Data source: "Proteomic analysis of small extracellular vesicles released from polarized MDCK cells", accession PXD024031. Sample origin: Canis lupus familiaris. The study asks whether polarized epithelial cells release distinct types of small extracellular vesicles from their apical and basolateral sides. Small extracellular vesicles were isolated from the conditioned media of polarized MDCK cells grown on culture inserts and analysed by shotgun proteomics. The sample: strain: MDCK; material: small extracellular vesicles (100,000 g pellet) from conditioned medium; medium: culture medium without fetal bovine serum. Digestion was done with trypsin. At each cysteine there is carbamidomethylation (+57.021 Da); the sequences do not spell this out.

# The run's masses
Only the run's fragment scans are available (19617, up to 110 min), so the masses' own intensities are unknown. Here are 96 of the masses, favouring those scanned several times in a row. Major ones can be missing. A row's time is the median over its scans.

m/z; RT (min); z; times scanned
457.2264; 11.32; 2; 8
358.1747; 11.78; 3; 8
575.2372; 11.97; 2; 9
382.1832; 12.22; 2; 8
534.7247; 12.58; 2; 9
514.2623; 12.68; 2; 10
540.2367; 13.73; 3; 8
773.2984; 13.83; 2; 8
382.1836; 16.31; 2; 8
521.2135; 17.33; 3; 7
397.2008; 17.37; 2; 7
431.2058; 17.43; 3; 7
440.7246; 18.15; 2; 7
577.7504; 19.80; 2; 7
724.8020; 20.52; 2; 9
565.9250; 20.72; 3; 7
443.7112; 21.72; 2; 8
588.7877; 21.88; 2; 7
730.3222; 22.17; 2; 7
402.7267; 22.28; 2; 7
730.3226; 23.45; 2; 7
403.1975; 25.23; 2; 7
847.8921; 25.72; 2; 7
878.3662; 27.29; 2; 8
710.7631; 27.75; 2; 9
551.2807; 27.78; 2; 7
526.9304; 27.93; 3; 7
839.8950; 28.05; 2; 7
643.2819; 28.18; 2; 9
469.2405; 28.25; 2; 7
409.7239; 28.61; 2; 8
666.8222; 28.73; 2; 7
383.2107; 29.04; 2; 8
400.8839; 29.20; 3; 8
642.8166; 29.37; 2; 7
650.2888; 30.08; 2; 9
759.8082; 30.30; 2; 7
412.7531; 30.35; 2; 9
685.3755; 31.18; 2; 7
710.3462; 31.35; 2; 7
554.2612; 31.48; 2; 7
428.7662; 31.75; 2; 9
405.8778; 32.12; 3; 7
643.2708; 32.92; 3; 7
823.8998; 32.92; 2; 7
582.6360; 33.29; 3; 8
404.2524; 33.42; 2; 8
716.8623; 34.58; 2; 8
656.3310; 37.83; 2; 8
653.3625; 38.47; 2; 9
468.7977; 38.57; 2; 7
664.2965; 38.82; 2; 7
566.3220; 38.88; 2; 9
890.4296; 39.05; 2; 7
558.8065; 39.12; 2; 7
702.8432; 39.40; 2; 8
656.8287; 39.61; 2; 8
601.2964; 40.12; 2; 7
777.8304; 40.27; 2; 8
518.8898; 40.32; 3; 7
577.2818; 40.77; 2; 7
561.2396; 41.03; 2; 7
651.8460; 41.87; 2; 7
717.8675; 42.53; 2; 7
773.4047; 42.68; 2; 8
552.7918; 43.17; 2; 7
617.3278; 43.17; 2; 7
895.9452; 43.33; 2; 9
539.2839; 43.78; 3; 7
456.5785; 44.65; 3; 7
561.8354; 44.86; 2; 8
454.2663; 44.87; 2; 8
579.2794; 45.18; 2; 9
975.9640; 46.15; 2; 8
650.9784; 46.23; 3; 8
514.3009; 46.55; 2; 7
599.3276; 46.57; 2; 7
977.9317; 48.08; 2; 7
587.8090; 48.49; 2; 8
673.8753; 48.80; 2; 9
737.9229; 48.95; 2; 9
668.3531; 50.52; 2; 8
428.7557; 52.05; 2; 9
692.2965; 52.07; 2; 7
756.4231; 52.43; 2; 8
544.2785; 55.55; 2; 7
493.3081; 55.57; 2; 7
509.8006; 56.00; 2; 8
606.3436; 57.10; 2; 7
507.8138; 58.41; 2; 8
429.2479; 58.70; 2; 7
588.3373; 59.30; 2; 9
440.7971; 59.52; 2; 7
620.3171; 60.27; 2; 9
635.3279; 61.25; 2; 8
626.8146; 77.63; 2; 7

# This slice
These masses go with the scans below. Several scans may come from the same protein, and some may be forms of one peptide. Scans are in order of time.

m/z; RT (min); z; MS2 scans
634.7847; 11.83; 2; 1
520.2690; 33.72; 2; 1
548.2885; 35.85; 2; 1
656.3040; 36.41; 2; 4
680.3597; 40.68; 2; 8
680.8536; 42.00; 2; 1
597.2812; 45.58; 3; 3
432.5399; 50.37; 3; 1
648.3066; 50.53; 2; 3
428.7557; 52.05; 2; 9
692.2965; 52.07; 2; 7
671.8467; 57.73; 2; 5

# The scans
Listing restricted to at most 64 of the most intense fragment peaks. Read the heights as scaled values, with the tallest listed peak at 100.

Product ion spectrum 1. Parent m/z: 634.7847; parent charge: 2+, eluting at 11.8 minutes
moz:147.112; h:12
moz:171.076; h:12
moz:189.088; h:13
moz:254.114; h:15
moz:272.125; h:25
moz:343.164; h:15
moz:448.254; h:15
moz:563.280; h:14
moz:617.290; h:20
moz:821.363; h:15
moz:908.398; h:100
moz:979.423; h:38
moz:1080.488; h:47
Sequence: STTASEEDVSSR (prob. 0.99)
Protein: Pro-apoptotic WT1 regulator (A0A8C0Q6I9)
Fragment matches: y4 448.254; y5 563.280; y7 821.363; y8 908.398; y9 979.423; y10 1080.488; b2 189.088; b2-H2O 171.076; b3-H2O 272.125; b4-H2O 343.164

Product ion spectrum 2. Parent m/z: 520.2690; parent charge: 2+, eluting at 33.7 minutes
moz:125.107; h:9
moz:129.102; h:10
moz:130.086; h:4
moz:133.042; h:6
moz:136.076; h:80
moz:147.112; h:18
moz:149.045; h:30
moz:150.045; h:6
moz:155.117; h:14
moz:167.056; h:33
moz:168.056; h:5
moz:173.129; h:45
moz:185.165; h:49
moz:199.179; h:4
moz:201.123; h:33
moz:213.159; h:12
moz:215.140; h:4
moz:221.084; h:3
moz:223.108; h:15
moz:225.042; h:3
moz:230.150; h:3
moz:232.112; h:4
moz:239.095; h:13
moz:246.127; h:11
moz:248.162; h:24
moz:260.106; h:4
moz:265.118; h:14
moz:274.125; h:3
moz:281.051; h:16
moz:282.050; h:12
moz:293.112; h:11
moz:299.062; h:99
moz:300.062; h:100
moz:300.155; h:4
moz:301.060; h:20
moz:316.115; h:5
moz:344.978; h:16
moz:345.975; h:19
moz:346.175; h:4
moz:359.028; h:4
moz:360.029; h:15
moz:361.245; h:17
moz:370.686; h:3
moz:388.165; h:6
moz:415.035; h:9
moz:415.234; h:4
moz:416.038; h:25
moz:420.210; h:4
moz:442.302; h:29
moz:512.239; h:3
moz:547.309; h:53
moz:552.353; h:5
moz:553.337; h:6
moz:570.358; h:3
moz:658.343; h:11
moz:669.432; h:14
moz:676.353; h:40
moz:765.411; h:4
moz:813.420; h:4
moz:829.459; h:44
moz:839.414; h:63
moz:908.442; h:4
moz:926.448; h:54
Sequence: LSYEGELTK (prob. 0.99)
Protein: Pigment epithelium-derived factor (SERPINF1, Q95121, Bos taurus), a common contaminant
Fragment matches: y1 147.112; y2 248.162; y3 361.245; y5 547.309; y6 676.353; y7 839.414; y7++ 420.210; y8 926.448; b2 201.123; y1-H2O 129.102; y1-NH3 130.086; y2-H2O 230.150; y6-H2O 658.343; y8-H2O 908.442; b3-H2O 346.175; a2 173.129; int(GEL) 300.155; int(EGE) 316.115; Y immonium 136.076

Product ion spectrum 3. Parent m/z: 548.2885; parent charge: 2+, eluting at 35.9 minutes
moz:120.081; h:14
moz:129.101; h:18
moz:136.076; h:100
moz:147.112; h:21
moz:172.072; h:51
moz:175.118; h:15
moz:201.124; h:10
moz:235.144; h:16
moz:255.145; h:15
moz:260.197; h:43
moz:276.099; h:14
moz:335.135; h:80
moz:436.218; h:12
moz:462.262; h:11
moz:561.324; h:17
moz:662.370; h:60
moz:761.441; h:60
Sequence: NGYVTVSDIK (prob. 0.99)
Protein: Vacuolar-sorting protein SNF8 (A0A8C0RAD8)
Fragment matches: y1 147.112; y2 260.197; y5 561.324; y6 662.370; y7 761.441; b2 172.072; b3 335.135; y1-H2O 129.101; int(VT) 201.124; Y immonium 136.076

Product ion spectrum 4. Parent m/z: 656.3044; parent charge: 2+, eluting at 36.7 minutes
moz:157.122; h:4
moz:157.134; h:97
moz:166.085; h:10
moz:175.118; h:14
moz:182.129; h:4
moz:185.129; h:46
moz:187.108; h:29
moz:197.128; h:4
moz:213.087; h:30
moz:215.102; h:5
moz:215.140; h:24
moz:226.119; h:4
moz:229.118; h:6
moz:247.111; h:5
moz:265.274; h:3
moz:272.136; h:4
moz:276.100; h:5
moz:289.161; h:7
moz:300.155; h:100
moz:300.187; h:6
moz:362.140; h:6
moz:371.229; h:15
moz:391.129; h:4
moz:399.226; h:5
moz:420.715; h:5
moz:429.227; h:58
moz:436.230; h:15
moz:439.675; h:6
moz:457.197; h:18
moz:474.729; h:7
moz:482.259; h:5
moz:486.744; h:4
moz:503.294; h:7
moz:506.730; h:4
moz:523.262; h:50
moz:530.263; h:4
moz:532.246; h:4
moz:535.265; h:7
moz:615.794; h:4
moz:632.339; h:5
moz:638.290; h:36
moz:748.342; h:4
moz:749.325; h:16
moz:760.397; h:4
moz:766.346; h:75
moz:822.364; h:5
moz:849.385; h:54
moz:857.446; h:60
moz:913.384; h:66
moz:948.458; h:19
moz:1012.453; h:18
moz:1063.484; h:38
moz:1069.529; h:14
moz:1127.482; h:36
Sequence: ALDVM[Oxidation]QDSFNR (prob. 0.99)
Protein: Clusterin (CLU, P25473)
Fragment matches: y1 175.118; y2 289.161; y3 436.230; y4 523.262; y5 638.290; y6 766.346; y7 913.384; y7++ 457.197; y8 1012.453; y8++ 506.730; y9 1127.482; b2 185.129; b3 300.155; b4 399.226; y2-NH3 272.136; y6-H2O 748.342; y6-NH3 749.325; y7-CH4SO 849.385; y8-CH4SO 948.458; y8-CH4SO++ 474.729; y9-CH4SO 1063.484; b5-CH4SO 482.259; a2 157.134; a4 371.229; int(DV-CO) 187.108; int(DV) 215.102; int(LD) 229.118; int(VM[Oxidation]) 247.111; int(M[Oxidation]Q) 276.100; int(DVM[Oxidation]) 362.140; int(M[Oxidation]QD) 391.129

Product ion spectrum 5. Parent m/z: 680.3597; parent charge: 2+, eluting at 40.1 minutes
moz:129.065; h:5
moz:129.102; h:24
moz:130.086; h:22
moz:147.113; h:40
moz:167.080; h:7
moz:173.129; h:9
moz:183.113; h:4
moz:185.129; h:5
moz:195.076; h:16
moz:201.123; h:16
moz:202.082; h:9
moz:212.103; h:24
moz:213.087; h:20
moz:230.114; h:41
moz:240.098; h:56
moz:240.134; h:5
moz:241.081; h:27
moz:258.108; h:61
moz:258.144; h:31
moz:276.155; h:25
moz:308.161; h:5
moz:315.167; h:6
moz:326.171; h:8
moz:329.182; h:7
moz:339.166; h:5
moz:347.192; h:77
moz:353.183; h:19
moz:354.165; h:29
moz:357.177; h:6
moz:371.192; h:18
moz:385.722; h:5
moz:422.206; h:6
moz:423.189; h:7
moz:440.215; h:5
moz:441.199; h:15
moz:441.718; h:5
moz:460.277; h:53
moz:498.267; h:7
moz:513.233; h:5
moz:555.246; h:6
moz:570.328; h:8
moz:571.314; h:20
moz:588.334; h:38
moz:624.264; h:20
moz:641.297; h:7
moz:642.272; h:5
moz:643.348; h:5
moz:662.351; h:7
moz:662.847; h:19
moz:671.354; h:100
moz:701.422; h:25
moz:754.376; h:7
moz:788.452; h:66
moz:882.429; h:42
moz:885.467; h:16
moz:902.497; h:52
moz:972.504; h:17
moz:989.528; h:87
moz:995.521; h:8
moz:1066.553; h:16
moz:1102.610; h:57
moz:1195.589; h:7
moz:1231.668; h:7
Sequence: QELSNSLQIAEK (prob. 0.99)
Protein: Clusterin (CLU, P25473)
Fragment matches: y1 147.113; y2 276.155; y3 347.192; y4 460.277; y5 588.334; y6 701.422; y7 788.452; y8 902.497; y9 989.528; y10 1102.610; b2 258.108; b3 371.192; y1-H2O 129.102; y1-NH3 130.086; y2-H2O 258.144; y3-H2O 329.182; y5-H2O 570.328; y5-NH3 571.314; y7-H2O++ 385.722; y8-NH3 885.467; y9-NH3 972.504; b2-H2O 240.098; b2-NH3 241.081; b3-H2O 353.183; b3-NH3 354.165; b4-H2O 440.215; b4-NH3 441.199; b5-NH3 555.246; b6-NH3 642.272; b7-H2O 754.376; b8-H2O 882.429; b9-H2O 995.521; b10-H2O 1066.553; b11-H2O 1195.589; a2 230.114; prec-H2O++ 671.354; int(LS-CO) 173.129; int(LS-H2O) 183.113; int(IA) 185.129; int(LS) 201.123; int(SN) 202.082; int(LSN) 315.167

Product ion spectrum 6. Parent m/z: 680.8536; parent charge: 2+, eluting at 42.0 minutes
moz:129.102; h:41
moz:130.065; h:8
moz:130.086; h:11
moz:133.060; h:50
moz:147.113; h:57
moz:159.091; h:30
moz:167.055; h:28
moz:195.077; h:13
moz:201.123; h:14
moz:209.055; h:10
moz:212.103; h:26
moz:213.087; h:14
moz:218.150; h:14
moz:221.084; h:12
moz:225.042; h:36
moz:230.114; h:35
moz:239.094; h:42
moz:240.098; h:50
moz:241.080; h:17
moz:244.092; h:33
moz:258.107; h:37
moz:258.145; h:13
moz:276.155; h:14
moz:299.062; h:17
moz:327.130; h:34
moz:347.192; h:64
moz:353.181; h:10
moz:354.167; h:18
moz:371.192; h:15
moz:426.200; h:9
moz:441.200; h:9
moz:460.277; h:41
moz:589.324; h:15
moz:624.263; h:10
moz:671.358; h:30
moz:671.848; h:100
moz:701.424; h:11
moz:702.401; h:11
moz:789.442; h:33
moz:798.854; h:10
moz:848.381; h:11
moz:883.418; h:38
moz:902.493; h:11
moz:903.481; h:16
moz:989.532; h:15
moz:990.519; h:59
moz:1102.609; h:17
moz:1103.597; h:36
Relative to scan 5, this peptide measures about 0.99 Da heavier. Shared peaks include that scan's b2, b3, y1, y2, y3 and y4. Shifted by that mass: that scan's y5 to 589.324, y6 to 702.401, y7 to 789.442, y8 to 903.481, y9 to 990.519.
Sequence: QELSNSLQ[Deamidated]IAEK (prob. 0.98)
Protein: Clusterin (CLU, P25473)
Fragment matches: y1 147.113; y2 276.155; y3 347.192; y4 460.277; y5 589.324; y6 702.401; y7 789.442; y8 903.481; y9 990.519; y10 1103.597; b2 258.107; b3 371.192; y1-H2O 129.102; y1-NH3 130.086; y2-H2O 258.145; b2-H2O 240.098; b2-NH3 241.080; b3-H2O 353.181; b3-NH3 354.167; b4-NH3 441.200; b8-H2O 883.418; a2 230.114; prec-H2O++ 671.848; int(LS) 201.123

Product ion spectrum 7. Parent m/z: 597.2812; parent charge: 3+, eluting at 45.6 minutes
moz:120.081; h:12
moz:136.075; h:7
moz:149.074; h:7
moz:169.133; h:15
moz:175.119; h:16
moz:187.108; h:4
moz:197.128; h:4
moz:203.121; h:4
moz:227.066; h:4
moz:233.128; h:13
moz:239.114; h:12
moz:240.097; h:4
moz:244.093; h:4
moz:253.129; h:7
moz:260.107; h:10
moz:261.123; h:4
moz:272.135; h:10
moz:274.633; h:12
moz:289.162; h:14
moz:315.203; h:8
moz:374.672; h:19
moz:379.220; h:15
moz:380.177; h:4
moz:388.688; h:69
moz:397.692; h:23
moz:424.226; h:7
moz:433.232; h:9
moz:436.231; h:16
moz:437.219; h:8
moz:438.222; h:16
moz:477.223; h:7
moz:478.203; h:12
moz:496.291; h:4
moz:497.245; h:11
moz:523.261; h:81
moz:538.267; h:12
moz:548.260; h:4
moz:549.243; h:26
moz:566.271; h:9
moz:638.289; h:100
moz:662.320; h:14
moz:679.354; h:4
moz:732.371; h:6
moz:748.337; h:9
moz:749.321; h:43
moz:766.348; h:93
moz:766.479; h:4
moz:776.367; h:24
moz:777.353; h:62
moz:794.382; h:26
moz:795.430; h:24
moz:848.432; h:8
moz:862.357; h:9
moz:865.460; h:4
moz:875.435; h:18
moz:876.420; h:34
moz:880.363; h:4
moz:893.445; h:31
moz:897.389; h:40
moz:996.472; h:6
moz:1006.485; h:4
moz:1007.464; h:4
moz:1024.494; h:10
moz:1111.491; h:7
Relative to scan 4, the neutral mass is about 478.23 Da heavier. Shared peaks include scan 4's y1, y2, y3, y4, y5 and y6.
Sequence: QQTHALDVMQDSFNR (prob. 0.99)
Protein: Clusterin (CLU, P25473)
Fragment matches: y1 175.119; y2 289.162; y3 436.231; y4 523.261; y5 638.289; y6 766.348; y7 897.389; y8 996.472; y9 1111.491; b5 566.271; b6 679.354; b7 794.382; b7++ 397.692; b8 893.445; b9 1024.494; y2-NH3 272.135; y4-H2O++ 253.129; y6-H2O 748.337; y6-NH3 749.321; y6-H2O++ 374.672; y7-NH3 880.363; b2-H2O 239.114; b2-NH3 240.097; b4-H2O 477.223; b4-NH3 478.203; b5-H2O 548.260; b5-NH3 549.243; b5-H2O++ 274.633; b6-NH3 662.320; b7-H2O 776.367; b7-NH3 777.353; b7-H2O++ 388.688; b8-H2O 875.435; b8-NH3 876.420; b8-H2O++ 438.222; b9-H2O 1006.485; b9-NH3 1007.464; int(QD) 244.093; int(MQ) 260.107; F immonium 120.081

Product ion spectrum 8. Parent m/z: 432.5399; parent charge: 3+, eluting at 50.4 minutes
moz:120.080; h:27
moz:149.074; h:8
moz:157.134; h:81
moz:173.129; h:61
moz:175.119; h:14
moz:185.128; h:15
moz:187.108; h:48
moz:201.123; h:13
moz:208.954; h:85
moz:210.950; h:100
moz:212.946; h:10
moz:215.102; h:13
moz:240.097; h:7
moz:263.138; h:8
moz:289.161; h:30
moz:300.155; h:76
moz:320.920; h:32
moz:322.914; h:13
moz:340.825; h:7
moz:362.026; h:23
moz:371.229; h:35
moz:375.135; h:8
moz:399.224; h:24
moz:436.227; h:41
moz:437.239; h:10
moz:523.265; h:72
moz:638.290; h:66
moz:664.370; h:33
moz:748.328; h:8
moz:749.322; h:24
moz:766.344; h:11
Compared with scan 4, this peptide measures about 16.00 Da lighter. The peaks in common include scan 4's b3, b4, y1, y2, y3, y4, y5 and y6.
Sequence: ALDVMQDSFNR (prob. 0.99)
Protein: Clusterin (CLU, P25473)
Fragment matches: y1 175.119; y2 289.161; y3 436.227; y4 523.265; y5 638.290; y6 766.344; b2 185.128; b3 300.155; b4 399.224; y6-H2O 748.328; y6-NH3 749.322; a2 157.134; a4 371.229; int(DV-CO) 187.108; int(DV) 215.102; int(MQD) 375.135; F immonium 120.080

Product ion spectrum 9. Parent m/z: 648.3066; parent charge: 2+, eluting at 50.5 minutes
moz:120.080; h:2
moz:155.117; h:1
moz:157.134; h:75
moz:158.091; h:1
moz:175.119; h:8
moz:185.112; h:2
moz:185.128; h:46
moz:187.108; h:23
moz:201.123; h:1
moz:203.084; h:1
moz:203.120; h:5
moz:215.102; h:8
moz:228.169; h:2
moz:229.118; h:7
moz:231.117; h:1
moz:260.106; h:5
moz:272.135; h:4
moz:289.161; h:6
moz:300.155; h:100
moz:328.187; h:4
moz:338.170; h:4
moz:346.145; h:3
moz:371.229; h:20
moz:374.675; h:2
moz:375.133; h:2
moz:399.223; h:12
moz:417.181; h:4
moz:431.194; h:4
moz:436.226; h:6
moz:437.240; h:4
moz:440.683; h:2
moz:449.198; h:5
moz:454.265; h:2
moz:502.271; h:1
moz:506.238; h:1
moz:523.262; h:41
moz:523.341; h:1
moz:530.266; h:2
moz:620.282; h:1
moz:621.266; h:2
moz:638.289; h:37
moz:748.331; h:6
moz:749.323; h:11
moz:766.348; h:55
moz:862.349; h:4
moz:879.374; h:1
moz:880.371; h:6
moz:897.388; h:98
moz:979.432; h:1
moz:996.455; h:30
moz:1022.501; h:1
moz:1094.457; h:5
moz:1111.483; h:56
Same neutral mass as scan 8, at another charge and at about the same time. Recurring here: scan 8's b3, b4, y1, y2, y3, y4, y5 and y6.
Sequence: ALDVMQDSFNR (prob. 0.99)
Protein: Clusterin (CLU, P25473)
Fragment matches: y1 175.119; y2 289.161; y3 436.226; y4 523.262; y5 638.289; y6 766.348; y7 897.388; y7++ 449.198; y8 996.455; y9 1111.483; b2 185.128; b3 300.155; b4 399.223; b5 530.266; y1-NH3 158.091; y2-NH3 272.135; y4-NH3 506.238; y5-H2O 620.282; y5-NH3 621.266; y6-H2O 748.331; y6-NH3 749.323; y6-H2O++ 374.675; y7-H2O 879.374; y7-NH3++ 440.683; y8-NH3 979.432; y9-NH3 1094.457; a2 157.134; a4 371.229; a5 502.271; int(DV-CO) 187.108; int(LD-CO) 201.123; int(VM-CO) 203.120; int(DV) 215.102; int(LD) 229.118; int(VM) 231.117; int(MQ) 260.106; int(LDV) 328.187; int(DVM) 346.145; int(MQD) 375.133; F immonium 120.080

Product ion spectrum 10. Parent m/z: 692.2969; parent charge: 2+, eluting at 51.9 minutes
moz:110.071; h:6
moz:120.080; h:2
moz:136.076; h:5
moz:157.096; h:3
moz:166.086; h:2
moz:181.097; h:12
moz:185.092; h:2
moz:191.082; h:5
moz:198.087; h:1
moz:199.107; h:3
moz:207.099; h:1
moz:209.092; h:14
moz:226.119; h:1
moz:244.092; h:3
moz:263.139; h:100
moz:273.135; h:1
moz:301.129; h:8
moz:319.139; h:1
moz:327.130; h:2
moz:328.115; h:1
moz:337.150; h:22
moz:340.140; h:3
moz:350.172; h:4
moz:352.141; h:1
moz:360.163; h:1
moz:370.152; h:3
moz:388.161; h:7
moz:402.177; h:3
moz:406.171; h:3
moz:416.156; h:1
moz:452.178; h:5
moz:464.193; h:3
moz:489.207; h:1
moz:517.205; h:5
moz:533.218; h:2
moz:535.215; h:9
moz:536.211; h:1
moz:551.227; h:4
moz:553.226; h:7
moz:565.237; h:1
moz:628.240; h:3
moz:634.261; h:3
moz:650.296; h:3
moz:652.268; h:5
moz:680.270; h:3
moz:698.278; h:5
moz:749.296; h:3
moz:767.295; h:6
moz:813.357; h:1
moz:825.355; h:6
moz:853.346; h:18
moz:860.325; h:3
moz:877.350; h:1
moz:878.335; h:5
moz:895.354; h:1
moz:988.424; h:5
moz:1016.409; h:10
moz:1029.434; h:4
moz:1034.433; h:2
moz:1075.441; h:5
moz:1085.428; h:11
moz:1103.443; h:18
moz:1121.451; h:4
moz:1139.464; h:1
Sequence: EPQDTYHYSPF (prob. 0.99)
Protein: Clusterin (CLU, P25473)
Fragment matches: y1 166.086; y2 263.139; y3 350.172; y5 650.296; y6 813.357; y8 1029.434; b8 1034.433; b9 1121.451; b2-H2O 209.092; b3-H2O 337.150; b4-H2O 452.178; b5-H2O 553.226; b7-H2O 853.346; b8-H2O 1016.409; b9-H2O 1103.443; a2 199.107; int(SP-CO) 157.096; int(SP) 185.092; int(PQ) 226.119; int(QD) 244.092; int(YH-CO) 273.135; int(YH) 301.129; int(HYS-H2O) 370.152; int(HYS) 388.161; int(TYH) 402.177; int(YHY) 464.193; int(DTYH) 517.205; int(YHYS) 551.227; H immonium 110.071; F immonium 120.080; Y immonium 136.076

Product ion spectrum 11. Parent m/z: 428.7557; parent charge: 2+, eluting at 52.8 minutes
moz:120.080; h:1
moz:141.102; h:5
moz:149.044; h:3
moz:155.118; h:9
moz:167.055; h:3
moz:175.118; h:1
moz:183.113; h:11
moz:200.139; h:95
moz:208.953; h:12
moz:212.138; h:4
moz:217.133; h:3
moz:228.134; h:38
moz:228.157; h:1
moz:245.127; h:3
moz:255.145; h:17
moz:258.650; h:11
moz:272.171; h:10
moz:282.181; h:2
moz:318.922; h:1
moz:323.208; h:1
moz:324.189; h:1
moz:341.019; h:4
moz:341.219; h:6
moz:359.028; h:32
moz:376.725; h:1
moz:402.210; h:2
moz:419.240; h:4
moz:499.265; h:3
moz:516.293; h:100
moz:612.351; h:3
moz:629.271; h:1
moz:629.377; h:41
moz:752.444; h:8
Sequence: NIIPFPR (prob. 0.98)
Protein: Clusterin (CLU, P25473)
Fragment matches: y1 175.118; y2 272.171; y3 419.240; y4 516.293; y4++ 258.650; y5 629.377; b2 228.134; b3 341.219; y2-NH3 255.145; y3-NH3 402.210; y4-NH3 499.265; y5-NH3 612.351; b3-H2O 323.208; b3-NH3 324.189; a2 200.139; int(PF-CO) 217.133; int(PF) 245.127; F immonium 120.080

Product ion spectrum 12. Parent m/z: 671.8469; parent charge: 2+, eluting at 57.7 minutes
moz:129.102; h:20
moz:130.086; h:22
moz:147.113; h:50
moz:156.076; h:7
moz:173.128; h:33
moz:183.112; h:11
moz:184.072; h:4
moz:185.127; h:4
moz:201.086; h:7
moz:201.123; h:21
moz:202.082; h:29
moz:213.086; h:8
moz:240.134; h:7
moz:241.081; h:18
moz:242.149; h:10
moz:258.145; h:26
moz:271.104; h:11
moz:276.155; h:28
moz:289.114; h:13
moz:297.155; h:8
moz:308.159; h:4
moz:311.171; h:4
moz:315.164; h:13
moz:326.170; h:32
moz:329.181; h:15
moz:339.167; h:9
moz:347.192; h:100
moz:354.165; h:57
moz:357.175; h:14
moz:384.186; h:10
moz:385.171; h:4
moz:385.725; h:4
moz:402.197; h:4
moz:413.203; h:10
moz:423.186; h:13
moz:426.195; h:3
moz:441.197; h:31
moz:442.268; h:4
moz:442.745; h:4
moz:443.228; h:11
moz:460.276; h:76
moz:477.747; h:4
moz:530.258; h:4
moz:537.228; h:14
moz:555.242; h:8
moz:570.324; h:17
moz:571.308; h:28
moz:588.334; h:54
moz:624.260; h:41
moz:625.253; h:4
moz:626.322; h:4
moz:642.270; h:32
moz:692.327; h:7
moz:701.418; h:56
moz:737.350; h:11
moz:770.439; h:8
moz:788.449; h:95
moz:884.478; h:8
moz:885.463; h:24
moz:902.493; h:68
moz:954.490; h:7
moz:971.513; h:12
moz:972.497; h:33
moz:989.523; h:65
Against scan 5, the neutral mass is about 17.03 Da lighter. The peaks in common include scan 5's y2, y3, y4, y5, y6, y7, y8 and y9. Moved by the same mass: that scan's b2 to 241.081, b3 to 354.165.
Sequence: [Gln->pyro-Glu]-QELSNSLQIAEK (prob. 0.99)
Protein: Clusterin (CLU, P25473)
Fragment matches: y1 147.113; y2 276.155; y3 347.192; y4 460.276; y5 588.334; y6 701.418; y7 788.449; y8 902.493; y9 989.523; b2 241.081; b3 354.165; b4 441.197; b5 555.242; b6 642.270; y1-H2O 129.102; y1-NH3 130.086; y2-H2O 258.145; y3-H2O 329.181; y4-H2O 442.268; y5-H2O 570.324; y5-NH3 571.308; y7-H2O 770.439; y7-H2O++ 385.725; y8-H2O 884.478; y8-NH3 885.463; y8-H2O++ 442.745; y9-H2O 971.513; y9-NH3 972.497; b4-H2O 423.186; b5-H2O 537.228; b6-H2O 624.260; b7-H2O 737.350; a2 213.086; a3 326.170; a4 413.203; int(LS-CO) 173.128; int(LS-H2O) 183.112; int(SN-H2O) 184.072; int(IA) 185.127; int(AE) 201.086; int(LS) 201.123; int(SN) 202.082; int(LQ) 242.149; int(SNS-H2O) 271.104; int(SNS) 289.114; int(LSN-H2O) 297.155; int(LSN) 315.164; int(LSNS) 402.197

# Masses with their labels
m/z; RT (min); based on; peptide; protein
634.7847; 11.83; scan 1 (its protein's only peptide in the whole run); STTASEEDVSSR; Pro-apoptotic WT1 regulator (A0A8C0Q6I9) (rests on one peptide)
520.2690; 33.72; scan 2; LSYEGELTK; SERPINF1 of Bos taurus, a contaminant
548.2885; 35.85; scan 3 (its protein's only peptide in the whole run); NGYVTVSDIK; Vacuolar-sorting protein SNF8 (A0A8C0RAD8) (rests on one peptide)
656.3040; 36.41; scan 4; ALDVM[Oxidation]QDSFNR; CLU
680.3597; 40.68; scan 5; QELSNSLQIAEK; CLU
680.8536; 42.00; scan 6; QELSNSLQ[Deamidated]IAEK; CLU
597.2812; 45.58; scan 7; QQTHALDVMQDSFNR; CLU
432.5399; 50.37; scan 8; ALDVMQDSFNR; CLU
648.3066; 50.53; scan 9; ALDVMQDSFNR; CLU
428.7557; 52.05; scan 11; NIIPFPR; CLU
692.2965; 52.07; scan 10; EPQDTYHYSPF; CLU
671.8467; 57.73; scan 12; [Gln->pyro-Glu]-QELSNSLQIAEK; CLU

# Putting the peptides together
- Scans 4, 5, 6, 7, 8, 9, 10, 11 and 12: 5 peptides of Clusterin (CLU, P25473). These scans cover residues 168-182, 199-209, 227-233 and 321-332 of its 445 residues.